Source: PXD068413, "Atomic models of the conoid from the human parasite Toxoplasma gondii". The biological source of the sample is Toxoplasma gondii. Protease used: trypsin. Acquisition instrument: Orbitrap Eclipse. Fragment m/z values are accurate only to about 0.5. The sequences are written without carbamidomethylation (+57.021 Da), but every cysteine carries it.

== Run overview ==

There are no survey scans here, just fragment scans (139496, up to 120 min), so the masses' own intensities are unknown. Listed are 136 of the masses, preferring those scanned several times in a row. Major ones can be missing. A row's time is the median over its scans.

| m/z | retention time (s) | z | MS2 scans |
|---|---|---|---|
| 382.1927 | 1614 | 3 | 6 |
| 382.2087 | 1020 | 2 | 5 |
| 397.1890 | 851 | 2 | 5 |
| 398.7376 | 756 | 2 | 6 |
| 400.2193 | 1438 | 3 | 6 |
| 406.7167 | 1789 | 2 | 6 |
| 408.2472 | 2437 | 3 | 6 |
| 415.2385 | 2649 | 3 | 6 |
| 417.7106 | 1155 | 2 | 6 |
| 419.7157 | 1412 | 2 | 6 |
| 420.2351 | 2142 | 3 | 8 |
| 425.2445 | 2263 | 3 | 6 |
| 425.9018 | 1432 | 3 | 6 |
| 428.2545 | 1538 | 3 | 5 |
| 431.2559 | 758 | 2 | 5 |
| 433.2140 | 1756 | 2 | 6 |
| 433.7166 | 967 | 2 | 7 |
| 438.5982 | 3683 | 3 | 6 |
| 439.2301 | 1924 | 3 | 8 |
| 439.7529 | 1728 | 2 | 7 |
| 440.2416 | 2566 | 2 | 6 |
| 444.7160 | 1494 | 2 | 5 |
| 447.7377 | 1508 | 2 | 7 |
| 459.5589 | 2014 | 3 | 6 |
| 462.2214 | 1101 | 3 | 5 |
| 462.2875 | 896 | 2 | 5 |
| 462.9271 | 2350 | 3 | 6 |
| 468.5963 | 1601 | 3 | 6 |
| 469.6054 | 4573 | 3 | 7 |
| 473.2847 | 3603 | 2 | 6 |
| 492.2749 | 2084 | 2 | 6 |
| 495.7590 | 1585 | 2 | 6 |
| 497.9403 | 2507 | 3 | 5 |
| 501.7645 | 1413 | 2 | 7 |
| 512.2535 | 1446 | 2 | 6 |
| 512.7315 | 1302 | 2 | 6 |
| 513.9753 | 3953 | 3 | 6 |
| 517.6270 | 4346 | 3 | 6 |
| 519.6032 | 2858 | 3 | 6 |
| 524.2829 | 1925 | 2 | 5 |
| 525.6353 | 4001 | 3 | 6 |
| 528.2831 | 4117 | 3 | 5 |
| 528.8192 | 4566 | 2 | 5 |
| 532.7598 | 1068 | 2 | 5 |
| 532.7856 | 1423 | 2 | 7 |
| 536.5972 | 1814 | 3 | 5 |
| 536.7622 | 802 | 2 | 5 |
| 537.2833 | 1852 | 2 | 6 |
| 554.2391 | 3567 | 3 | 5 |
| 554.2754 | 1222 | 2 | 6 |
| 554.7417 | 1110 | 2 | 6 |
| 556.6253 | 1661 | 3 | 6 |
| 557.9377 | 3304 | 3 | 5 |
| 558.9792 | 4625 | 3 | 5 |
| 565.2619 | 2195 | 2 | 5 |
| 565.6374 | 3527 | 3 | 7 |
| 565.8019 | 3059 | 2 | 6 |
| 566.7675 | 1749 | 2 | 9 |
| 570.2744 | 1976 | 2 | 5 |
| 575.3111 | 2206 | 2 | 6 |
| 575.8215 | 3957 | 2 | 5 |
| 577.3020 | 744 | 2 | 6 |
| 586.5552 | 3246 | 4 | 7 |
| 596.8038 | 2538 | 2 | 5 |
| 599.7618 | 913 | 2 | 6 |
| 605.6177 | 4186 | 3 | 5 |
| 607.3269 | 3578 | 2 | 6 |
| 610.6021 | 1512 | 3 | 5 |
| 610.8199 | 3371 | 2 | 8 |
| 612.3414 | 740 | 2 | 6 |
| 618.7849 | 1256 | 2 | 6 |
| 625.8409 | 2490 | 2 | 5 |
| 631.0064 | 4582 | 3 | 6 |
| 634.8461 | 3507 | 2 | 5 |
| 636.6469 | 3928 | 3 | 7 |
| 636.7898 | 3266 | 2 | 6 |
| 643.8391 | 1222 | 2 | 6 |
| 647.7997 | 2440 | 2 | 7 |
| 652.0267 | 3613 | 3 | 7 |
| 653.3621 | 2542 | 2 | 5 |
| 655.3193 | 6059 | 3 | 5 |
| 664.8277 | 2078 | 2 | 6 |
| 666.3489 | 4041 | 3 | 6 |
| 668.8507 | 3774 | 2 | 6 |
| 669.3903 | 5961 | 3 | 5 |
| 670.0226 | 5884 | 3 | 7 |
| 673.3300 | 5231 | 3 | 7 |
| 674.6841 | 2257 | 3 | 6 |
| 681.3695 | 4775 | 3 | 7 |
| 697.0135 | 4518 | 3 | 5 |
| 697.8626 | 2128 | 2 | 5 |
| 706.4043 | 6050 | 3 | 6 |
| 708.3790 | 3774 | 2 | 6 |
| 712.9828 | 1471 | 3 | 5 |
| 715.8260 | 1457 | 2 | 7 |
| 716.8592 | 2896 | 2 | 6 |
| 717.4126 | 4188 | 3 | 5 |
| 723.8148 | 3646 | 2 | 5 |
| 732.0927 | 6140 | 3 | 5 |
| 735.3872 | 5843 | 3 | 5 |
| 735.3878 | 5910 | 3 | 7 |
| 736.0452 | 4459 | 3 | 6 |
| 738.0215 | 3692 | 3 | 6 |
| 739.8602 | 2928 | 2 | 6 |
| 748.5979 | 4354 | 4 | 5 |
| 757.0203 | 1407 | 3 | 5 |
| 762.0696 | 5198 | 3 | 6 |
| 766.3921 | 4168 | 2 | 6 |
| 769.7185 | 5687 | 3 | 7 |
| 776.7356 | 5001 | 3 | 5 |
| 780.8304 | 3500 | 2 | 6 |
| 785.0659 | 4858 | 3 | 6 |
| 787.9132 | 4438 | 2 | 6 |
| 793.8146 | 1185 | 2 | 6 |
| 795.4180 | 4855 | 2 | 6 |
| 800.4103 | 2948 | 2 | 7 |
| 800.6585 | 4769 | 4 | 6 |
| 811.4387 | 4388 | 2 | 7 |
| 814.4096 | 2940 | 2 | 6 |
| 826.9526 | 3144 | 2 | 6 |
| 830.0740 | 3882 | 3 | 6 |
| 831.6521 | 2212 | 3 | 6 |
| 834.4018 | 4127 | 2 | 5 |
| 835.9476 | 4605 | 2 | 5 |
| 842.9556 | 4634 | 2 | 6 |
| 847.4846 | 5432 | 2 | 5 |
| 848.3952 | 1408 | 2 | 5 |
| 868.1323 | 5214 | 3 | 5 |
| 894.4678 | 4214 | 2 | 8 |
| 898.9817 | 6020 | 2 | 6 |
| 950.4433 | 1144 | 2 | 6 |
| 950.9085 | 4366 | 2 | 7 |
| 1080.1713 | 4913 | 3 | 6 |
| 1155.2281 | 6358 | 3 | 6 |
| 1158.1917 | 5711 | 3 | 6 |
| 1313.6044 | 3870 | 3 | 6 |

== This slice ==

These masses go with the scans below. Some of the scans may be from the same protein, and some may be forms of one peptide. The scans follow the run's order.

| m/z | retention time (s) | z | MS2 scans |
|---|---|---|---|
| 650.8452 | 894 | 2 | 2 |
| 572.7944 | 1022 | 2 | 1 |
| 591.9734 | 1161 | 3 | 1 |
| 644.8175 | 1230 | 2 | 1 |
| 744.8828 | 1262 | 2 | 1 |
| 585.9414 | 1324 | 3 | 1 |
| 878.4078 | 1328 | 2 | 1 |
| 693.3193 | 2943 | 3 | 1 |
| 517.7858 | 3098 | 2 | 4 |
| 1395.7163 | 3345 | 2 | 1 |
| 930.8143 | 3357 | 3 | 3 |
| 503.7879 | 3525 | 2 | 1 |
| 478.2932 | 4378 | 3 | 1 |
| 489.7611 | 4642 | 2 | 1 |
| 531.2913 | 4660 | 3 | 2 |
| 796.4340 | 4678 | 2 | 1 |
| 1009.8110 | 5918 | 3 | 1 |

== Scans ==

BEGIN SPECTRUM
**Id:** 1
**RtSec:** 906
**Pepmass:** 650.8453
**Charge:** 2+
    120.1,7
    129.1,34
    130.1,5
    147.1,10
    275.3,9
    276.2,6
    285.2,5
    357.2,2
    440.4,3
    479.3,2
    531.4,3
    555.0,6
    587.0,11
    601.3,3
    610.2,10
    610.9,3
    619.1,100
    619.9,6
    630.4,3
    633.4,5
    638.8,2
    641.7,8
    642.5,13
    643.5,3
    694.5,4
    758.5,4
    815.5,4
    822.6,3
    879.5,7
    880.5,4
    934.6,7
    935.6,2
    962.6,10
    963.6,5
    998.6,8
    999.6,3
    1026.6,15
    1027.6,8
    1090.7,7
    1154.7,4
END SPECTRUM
Putative peptide: RGVM[Oxidation]AYQGFKK
Confidence in the match: high, 99%
Next best: none found
Peak annotations: 120.1 = imm(F), 129.1 = a(1), 147.1 = y(1), 275.3 = y(2), 285.2 = a(3), 479.3 = y(4), 531.4 = b(5), 641.7 = prec-H2O++, 694.5 = b(6), 822.6 = b(7), 879.5 = b(8), 880.5 = b(8) 13C, 998.6 = a(9), 1026.6 = b(9), 1027.6 = b(9) 13C, 1154.7 = b(10)

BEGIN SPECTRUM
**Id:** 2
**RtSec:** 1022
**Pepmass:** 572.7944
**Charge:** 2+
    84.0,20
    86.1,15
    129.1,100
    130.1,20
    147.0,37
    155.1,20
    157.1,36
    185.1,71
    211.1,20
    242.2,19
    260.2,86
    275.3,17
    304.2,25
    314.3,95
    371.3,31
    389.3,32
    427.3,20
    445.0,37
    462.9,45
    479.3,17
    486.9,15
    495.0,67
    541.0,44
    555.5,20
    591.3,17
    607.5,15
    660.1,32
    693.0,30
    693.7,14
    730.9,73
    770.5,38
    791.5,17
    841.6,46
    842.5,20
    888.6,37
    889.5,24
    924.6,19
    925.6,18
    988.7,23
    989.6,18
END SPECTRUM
Relative to scan 1, the neutral mass is about 156.10 Da lighter. Shared peaks include scan 1's y(1), y(2) and y(4).
Putative peptide: GVM[Oxidation]AYQGFKK
Confidence in the match: high, 99%
Next best: none found
Peak annotations: 129.1 = a(2), 147.0 = y(1), 157.1 = b(2), 275.3 = y(2), 304.2 = b(3), 479.3 = y(4), 495.0 = y(8)++, 607.5 = y(5), 770.5 = y(6), 841.6 = y(7), 842.5 = y(7) 13C, 988.7 = y(8), 989.6 = y(8) 13C

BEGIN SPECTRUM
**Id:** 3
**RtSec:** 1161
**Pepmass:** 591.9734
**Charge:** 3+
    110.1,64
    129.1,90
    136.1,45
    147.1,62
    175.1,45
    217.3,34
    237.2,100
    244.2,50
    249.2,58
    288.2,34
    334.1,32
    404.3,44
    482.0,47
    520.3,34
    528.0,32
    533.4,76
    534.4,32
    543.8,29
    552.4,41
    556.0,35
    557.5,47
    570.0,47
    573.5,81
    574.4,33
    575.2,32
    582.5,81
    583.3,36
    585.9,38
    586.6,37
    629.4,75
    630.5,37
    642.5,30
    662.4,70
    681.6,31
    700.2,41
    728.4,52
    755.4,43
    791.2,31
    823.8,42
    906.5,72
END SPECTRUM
Putative peptide: ERTIEVPHVHYEHK
Confidence in the match: fairly high, 90%
Next best: none found
Peak annotations: 110.1 = imm(H), 129.1 = y(1)-H2O, 136.1 = imm(Y), 147.1 = y(1), 482.0 = b(8)++, 573.5 = y(9)++, 629.4 = b(5), 630.5 = b(5) 13C, 681.6 = b(11)++, 728.4 = b(6)

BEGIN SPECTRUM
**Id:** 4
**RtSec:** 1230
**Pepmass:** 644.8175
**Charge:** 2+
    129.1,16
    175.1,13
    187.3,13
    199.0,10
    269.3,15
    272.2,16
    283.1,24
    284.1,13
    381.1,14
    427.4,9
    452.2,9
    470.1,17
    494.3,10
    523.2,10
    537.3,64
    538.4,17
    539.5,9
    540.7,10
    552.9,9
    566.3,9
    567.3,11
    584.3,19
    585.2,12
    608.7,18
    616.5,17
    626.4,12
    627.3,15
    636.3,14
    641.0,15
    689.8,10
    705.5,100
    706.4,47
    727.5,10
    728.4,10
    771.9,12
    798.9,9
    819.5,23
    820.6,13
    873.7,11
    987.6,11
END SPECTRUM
Putative peptide: EGDPANPAPPAPR
Confidence in the match: high, 99%
Next best: none found
Peak annotations: 175.1 = y(1), 272.2 = y(2), 381.1 = b(4)-H2O, 452.2 = b(5)-H2O, 470.1 = b(5), 494.3 = y(10)++, 537.3 = y(5), 538.4 = y(5) 13C, 566.3 = b(6)-H2O, 567.3 = b(6)-NH3, 584.3 = b(6), 705.5 = y(7), 706.4 = y(7) 13C, 819.5 = y(8), 820.6 = y(8) 13C, 987.6 = y(10)

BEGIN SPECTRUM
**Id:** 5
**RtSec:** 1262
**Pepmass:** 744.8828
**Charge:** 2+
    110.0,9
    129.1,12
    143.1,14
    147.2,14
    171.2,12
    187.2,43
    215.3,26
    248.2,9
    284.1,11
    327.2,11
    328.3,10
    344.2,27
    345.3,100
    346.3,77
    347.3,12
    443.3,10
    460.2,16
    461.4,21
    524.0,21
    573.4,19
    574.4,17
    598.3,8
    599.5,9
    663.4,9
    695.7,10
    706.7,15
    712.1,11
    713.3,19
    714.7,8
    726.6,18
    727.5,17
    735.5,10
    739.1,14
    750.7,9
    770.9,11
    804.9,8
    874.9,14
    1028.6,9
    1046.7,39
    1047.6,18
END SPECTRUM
Compared with scan 3, the neutral mass is about 285.15 Da lighter. The peaks in common include that scan's y(1) and y(9)++. Shifted by that mass: that scan's b(5) to 344.2 (b(3) here), b(6) to 443.3 (b(4) here).
Putative peptide: TIEVPHVHYEHK
Confidence in the match: high, 99%
Next best: none found
Peak annotations: 110.0 = imm(H), 129.1 = y(1)-H2O, 147.2 = y(1), 187.2 = a(2), 215.3 = b(2), 284.1 = y(2), 344.2 = b(3), 443.3 = b(4), 524.0 = y(8)++, 573.4 = y(9)++, 713.3 = y(5), 1028.6 = y(8)-H2O, 1046.7 = y(8), 1047.6 = y(8) 13C

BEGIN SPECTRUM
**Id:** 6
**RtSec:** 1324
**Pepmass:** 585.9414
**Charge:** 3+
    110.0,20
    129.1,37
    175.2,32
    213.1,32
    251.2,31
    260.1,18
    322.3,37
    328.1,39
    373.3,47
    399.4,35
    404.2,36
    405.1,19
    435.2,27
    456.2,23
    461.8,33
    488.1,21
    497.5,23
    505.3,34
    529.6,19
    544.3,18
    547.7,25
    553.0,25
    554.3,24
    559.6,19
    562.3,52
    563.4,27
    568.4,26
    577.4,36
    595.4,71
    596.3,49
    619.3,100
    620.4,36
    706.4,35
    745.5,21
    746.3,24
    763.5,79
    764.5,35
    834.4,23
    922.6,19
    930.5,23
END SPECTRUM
Putative peptide: LHALCPDDAGSGGTGATR
Confidence in the match: high, 99%
Next best: none found
Peak annotations: 110.0 = imm(H), 175.2 = y(1), 251.2 = b(2), 322.3 = b(3), 404.2 = y(4), 435.2 = b(4), 461.8 = b(8)++, 497.5 = b(9)++, 505.3 = y(5), 544.3 = y(6)-H2O, 562.3 = y(6), 595.4 = b(5), 619.3 = y(7), 620.4 = y(7) 13C, 706.4 = y(8), 746.3 = y(9)-NH3, 763.5 = y(9), 764.5 = y(9) 13C, 834.4 = y(10), 922.6 = b(8)

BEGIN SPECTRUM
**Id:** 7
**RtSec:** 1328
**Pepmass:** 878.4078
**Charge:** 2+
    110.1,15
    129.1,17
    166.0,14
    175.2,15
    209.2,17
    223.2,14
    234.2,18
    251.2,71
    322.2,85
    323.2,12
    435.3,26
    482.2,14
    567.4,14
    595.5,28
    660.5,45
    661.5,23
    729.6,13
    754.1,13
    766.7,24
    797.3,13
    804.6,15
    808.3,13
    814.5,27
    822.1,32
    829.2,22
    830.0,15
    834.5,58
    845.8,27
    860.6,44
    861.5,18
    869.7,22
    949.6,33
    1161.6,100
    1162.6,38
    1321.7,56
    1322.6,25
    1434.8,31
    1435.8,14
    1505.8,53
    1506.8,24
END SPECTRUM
Same neutral mass as scan 6, at another charge and at about the same time. The peaks in common include that scan's b(2), b(3), b(4), b(5), y(1) and y(10).
Putative peptide: LHALCPDDAGSGGTGATR
Confidence in the match: fairly high, 90%
Next best: none found
Peak annotations: 110.1 = imm(H), 175.2 = y(1), 223.2 = a(2), 251.2 = b(2), 322.2 = b(3), 435.3 = b(4), 567.4 = a(5), 595.5 = b(5), 822.1 = y(17)++, 834.5 = y(10), 869.7 = prec-H2O++, 949.6 = y(11), 1161.6 = y(13), 1162.6 = y(13) 13C, 1321.7 = y(14), 1322.6 = y(14) 13C, 1434.8 = y(15), 1435.8 = y(15) 13C, 1505.8 = y(16), 1506.8 = y(16) 13C

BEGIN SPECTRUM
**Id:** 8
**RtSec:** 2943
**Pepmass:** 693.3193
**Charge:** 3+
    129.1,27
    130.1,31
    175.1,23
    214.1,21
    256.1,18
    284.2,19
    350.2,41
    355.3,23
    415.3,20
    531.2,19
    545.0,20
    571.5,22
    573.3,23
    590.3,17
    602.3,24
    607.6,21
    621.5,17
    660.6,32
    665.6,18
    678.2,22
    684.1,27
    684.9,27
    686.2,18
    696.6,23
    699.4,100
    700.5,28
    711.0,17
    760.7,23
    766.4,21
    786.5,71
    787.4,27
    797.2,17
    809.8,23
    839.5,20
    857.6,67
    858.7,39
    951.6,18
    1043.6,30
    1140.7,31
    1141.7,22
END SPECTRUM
Putative peptide: VNASAM[Oxidation]SCTPWASPAVQER
Confidence in the match: high, 99%
Next best: none found
Peak annotations: 175.1 = y(1), 214.1 = b(2), 350.2 = y(6)++, 355.3 = b(4)-NH3, 415.3 = a(5) or y(3)-NH3, 531.2 = y(4), 573.3 = b(6)-NH3, 590.3 = b(6), 602.3 = y(5), 621.5 = y(11)++, 699.4 = y(6), 700.5 = y(6) 13C, 786.5 = y(7), 787.4 = y(7) 13C, 839.5 = y(8)-H2O, 857.6 = y(8), 858.7 = y(8) 13C, 1043.6 = y(9), 1140.7 = y(10), 1141.7 = y(10) 13C

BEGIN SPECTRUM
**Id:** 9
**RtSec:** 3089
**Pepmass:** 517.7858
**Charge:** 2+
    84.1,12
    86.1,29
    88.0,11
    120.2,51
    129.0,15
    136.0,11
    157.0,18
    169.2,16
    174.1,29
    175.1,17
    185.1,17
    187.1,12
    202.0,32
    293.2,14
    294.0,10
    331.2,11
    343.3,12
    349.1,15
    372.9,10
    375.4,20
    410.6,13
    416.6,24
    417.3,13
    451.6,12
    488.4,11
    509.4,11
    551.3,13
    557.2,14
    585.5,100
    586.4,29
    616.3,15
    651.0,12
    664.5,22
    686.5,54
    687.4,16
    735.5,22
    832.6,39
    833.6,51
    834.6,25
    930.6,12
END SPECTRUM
Putative peptide: NSFTPLSIR
Confidence in the match: high, 99%
Next best: none found
Peak annotations: 86.1 = imm(L/I), 120.2 = imm(F), 174.1 = a(2), 175.1 = y(1), 185.1 = b(2)-NH3, 202.0 = b(2), 293.2 = y(5)++, 331.2 = b(3)-H2O, 349.1 = b(3), 375.4 = y(3), 417.3 = y(7)++, 488.4 = y(4), 585.5 = y(5), 586.4 = y(5) 13C, 686.5 = y(6), 687.4 = y(6) 13C, 833.6 = y(7), 834.6 = y(7) 13C

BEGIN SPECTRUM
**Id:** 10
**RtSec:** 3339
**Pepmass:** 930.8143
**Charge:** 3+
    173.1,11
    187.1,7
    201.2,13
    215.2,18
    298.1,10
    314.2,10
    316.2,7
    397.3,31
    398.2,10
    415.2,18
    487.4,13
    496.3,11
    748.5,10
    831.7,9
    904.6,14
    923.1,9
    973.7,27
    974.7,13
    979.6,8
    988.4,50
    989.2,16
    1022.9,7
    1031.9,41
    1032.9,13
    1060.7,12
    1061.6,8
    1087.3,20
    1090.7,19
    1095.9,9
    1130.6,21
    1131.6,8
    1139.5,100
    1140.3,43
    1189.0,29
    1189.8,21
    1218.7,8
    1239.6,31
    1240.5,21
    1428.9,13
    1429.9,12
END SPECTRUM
Putative peptide: VDVTVSQSPAGPHSPLSASPQTGTAASLK
Confidence in the match: fairly high, 90%
Next best: none found
Peak annotations: 187.1 = a(2), 215.2 = b(2), 314.2 = b(3), 397.3 = b(4)-H2O, 398.2 = b(4)-H2O 13C, 415.2 = b(4), 487.4 = y(10)++, 496.3 = b(5)-H2O, 748.5 = y(8), 973.7 = y(10), 974.7 = y(10) 13C, 988.4 = y(21)++, 1031.9 = y(22)++, 1060.7 = y(11), 1061.6 = y(11) 13C, 1095.9 = y(23)++, 1139.5 = y(24)++, 1189.0 = y(25)++, 1218.7 = y(13), 1239.6 = y(26)++, 1428.9 = y(15), 1429.9 = y(15) 13C

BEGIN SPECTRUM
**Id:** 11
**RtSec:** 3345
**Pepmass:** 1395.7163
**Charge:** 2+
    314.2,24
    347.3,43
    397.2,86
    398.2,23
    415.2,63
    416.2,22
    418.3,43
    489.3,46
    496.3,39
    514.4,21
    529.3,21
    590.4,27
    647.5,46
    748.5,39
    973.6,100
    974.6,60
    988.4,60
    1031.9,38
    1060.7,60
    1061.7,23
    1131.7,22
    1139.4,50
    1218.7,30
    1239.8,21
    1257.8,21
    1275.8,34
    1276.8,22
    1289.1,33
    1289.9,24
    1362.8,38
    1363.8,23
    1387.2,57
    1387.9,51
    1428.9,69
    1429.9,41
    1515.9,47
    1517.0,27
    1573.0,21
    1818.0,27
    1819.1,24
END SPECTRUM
Same neutral mass as scan 10, at another charge and at about the same time. The peaks in common include scan 10's y(8), y(10), y(11), y(13), y(15), y(21)++, y(22)++ and y(24)++.
Putative peptide: VDVTVSQSPAGPHSPLSASPQTGTAASLK
Confidence in the match: high, 99%
Next best: none found
Peak annotations: 314.2 = b(3), 347.3 = y(3), 397.2 = b(4)-H2O, 398.2 = b(4)-H2O 13C, 415.2 = b(4), 416.2 = b(4) 13C, 418.3 = y(4), 489.3 = y(5), 496.3 = b(5)-H2O, 514.4 = b(5), 590.4 = y(6), 647.5 = y(7), 748.5 = y(8), 973.6 = y(10), 974.6 = y(10) 13C, 988.4 = y(21)++, 1031.9 = y(22)++, 1060.7 = y(11), 1061.7 = y(11) 13C, 1131.7 = y(12), 1139.4 = y(24)++, 1218.7 = y(13), 1257.8 = b(13)-H2O, 1275.8 = b(13), 1276.8 = b(13) 13C, 1289.1 = y(27)++, 1362.8 = b(14), 1363.8 = b(14) 13C, 1387.2 = prec-H2O++, 1428.9 = y(15), 1429.9 = y(15) 13C, 1515.9 = y(16), 1517.0 = y(16) 13C, 1573.0 = b(16), 1818.0 = b(19), 1819.1 = b(19) 13C

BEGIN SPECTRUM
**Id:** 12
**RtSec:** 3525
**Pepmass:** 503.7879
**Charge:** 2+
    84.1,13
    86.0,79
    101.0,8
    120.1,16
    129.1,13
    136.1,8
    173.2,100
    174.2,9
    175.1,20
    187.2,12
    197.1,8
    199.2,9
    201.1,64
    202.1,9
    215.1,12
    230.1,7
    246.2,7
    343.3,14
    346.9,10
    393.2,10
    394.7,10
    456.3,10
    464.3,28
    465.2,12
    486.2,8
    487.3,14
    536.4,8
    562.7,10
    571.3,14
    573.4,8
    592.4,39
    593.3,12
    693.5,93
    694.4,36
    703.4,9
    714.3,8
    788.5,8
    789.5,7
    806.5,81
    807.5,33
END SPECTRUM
Putative peptide: SLLTQAFAR
Confidence in the match: high, 99%
Next best: none found
Peak annotations: 86.0 = imm(L/I), 120.1 = imm(F), 173.2 = a(2), 175.1 = y(1), 201.1 = b(2), 246.2 = y(2), 393.2 = y(3), 464.3 = y(4), 465.2 = y(4) 13C, 592.4 = y(5), 593.3 = y(5) 13C, 693.5 = y(6), 694.4 = y(6) 13C, 788.5 = y(7)-H2O, 806.5 = y(7), 807.5 = y(7) 13C

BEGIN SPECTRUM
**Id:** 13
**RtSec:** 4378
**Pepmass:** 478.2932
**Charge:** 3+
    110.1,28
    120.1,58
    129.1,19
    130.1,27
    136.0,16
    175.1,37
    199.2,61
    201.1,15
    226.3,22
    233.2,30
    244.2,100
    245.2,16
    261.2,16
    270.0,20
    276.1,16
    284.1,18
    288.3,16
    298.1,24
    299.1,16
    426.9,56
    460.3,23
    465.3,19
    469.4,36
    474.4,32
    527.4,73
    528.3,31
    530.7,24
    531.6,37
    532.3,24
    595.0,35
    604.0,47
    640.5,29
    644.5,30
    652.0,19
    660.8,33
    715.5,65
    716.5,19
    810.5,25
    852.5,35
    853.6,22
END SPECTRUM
Putative peptide: LIGSPLHALTALAR
Confidence in the match: high, 99%
Next best: none found
Peak annotations: 110.1 = imm(H), 175.1 = y(1), 199.2 = a(2), 284.1 = b(3), 426.9 = y(8)++, 531.6 = y(10)++, 604.0 = y(12)++, 644.5 = y(6), 660.8 = y(13)++, 715.5 = y(7), 716.5 = y(7) 13C, 852.5 = y(8), 853.6 = y(8) 13C

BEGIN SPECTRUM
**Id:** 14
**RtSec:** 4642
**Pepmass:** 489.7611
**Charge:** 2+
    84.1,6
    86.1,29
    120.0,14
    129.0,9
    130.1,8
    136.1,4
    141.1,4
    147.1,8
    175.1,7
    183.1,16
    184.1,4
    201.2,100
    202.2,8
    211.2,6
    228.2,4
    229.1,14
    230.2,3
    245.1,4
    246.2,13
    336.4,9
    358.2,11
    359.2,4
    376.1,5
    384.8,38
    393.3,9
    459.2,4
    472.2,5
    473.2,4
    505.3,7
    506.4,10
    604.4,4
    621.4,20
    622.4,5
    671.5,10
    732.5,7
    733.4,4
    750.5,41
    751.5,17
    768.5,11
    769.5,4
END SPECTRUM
Putative peptide: DLEDLFVK
Confidence in the match: high, 99%
Next best: none found
Peak annotations: 86.1 = imm(L/I), 120.0 = imm(F), 129.0 = y(1)-H2O, 147.1 = y(1), 201.2 = a(2), 211.2 = b(2)-H2O, 228.2 = y(2)-H2O, 229.1 = b(2), 246.2 = y(2), 358.2 = b(3), 393.3 = y(3), 473.2 = b(4), 506.4 = y(4), 604.4 = y(5)-NH3, 621.4 = y(5), 622.4 = y(5) 13C, 732.5 = y(6)-H2O, 750.5 = y(6), 751.5 = y(6) 13C

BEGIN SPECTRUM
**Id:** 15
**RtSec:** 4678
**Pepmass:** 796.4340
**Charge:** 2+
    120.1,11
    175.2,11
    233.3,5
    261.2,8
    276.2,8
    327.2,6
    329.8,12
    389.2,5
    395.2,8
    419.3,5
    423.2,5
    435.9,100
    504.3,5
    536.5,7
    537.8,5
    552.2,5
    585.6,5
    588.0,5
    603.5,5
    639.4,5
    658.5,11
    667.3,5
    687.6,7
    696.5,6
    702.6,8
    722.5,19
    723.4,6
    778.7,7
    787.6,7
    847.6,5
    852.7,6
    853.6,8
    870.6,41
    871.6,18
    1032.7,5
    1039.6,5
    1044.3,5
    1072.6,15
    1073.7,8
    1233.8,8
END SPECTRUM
Putative peptide: FAGFLADPDILTRR
Confidence in the match: high, 99%
Next best: none found
Peak annotations: 175.2 = y(1), 276.2 = b(3), 395.2 = a(4), 423.2 = b(4), 435.9 = y(7)++, 536.5 = b(5), 585.6 = y(10)++, 658.5 = y(5), 687.6 = y(12)++, 722.5 = b(7), 723.4 = b(7) 13C, 787.6 = prec-H2O++, 852.7 = y(7)-H2O, 853.6 = y(7)-NH3, 870.6 = y(7), 871.6 = y(7) 13C, 1039.6 = y(9)-NH3, 1233.8 = a(12)

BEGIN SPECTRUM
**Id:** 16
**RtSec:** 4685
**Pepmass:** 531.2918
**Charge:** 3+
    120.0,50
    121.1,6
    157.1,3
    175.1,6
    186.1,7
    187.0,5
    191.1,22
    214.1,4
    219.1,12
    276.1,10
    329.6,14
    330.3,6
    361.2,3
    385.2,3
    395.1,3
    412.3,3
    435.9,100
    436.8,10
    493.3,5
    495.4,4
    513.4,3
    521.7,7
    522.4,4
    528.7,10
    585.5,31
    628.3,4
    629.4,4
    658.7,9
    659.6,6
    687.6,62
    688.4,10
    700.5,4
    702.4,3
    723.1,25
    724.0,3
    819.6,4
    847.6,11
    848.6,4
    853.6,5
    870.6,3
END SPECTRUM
Same neutral mass as scan 15, at another charge and at about the same time. The peaks in common include scan 15's b(3), y(1), y(7), y(7)++, y(10)++ and y(12)++.
Putative peptide: FAGFLADPDILTRR
Confidence in the match: high, 99%
Next best: none found
Peak annotations: 120.0 = imm(F), 175.1 = y(1), 191.1 = a(2), 219.1 = b(2), 276.1 = b(3), 329.6 = y(8)+++ or y(5)++, 435.9 = y(7)++, 493.3 = y(8)++, 528.7 = y(9)++, 585.5 = y(10)++, 658.7 = y(11)++ or y(5), 687.6 = y(12)++, 723.1 = y(13)++, 819.6 = b(8), 870.6 = y(7)

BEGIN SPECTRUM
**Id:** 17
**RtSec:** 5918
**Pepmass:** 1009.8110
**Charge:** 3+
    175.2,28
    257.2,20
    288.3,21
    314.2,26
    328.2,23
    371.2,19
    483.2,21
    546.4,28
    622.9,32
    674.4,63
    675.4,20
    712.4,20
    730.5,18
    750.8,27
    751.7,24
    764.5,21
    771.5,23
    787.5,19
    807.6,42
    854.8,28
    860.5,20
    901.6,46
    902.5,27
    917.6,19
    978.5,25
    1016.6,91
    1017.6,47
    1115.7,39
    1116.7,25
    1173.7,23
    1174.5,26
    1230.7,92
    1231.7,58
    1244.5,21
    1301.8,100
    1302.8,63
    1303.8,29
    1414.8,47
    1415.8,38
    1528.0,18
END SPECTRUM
Putative peptide: NAQGETEEGEQAQQLLADVDNLQEEIR
Confidence in the match: high, 99%
Next best: none found
Peak annotations: 175.2 = y(1), 288.3 = y(2), 314.2 = b(3), 371.2 = b(4), 483.2 = b(5)-NH3, 546.4 = y(4), 622.9 = b(12)++, 674.4 = y(5), 675.4 = y(5) 13C, 712.4 = b(7)-H2O, 730.5 = b(7), 750.8 = b(14)++, 764.5 = y(13)++, 787.5 = y(6), 807.6 = b(15)++, 901.6 = y(7), 902.5 = y(7) 13C, 1016.6 = y(8), 1017.6 = y(8) 13C, 1115.7 = y(9), 1116.7 = y(9) 13C, 1230.7 = y(10), 1231.7 = y(10) 13C, 1244.5 = b(12), 1301.8 = y(11), 1302.8 = y(11) 13C, 1414.8 = y(12), 1415.8 = y(12) 13C, 1528.0 = y(13)

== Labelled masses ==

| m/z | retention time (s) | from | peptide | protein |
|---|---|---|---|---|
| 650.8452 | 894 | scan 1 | RGVM[Oxidation]AYQGFKK | ALV3 |
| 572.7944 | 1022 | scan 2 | GVM[Oxidation]AYQGFKK | ALV3 |
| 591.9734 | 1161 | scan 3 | ERTIEVPHVHYEHK | ALV3 |
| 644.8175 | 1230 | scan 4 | EGDPANPAPPAPR | Sad1 / UNC family C-terminal protein (S8ES94) |
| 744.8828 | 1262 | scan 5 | TIEVPHVHYEHK | ALV3 |
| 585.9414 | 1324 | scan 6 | LHALCPDDAGSGGTGATR | Sad1 / UNC family C-terminal protein (S8ES94) |
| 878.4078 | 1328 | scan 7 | LHALCPDDAGSGGTGATR | Sad1 / UNC family C-terminal protein (S8ES94) |
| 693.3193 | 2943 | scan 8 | VNASAM[Oxidation]SCTPWASPAVQER | ALV3 |
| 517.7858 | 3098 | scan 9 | NSFTPLSIR | Sad1 / UNC family C-terminal protein (S8ES94) |
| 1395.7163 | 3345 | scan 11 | VDVTVSQSPAGPHSPLSASPQTGTAASLK | ALV3 |
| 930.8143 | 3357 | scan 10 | VDVTVSQSPAGPHSPLSASPQTGTAASLK | ALV3 |
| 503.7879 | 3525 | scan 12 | SLLTQAFAR | Sad1 / UNC family C-terminal protein (S8ES94) |
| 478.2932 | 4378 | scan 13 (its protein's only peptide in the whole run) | LIGSPLHALTALAR | Phosphatidate cytidylyltransferase (S8F8C8) (rests on one peptide) |
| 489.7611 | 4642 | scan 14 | DLEDLFVK | Sad1 / UNC family C-terminal protein (S8ES94) |
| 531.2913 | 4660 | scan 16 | FAGFLADPDILTRR | ALV3 |
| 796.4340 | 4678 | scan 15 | FAGFLADPDILTRR | ALV3 |
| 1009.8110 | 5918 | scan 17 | NAQGETEEGEQAQQLLADVDNLQEEIR | Sad1 / UNC family C-terminal protein (S8ES94) |

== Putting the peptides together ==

- Scans 1, 2, 3, 5, 8, 10, 11, 15 and 16: 7 peptides of Alveolin domain containing intermediate filament IMC3 (ALV3, A0A125YIN2). These scans cover residues 143-156, 325-353, 430-453 and 514-532 of its 538 residues.
- Scans 4, 6, 7, 9, 12, 14 and 17: 6 peptides of Sad1 / UNC family C-terminal protein (TGME49_250010, S8ES94). These scans cover residues 173-185, 256-273, 317-325, 451-458, 464-490 and 524-532 of its 796 residues.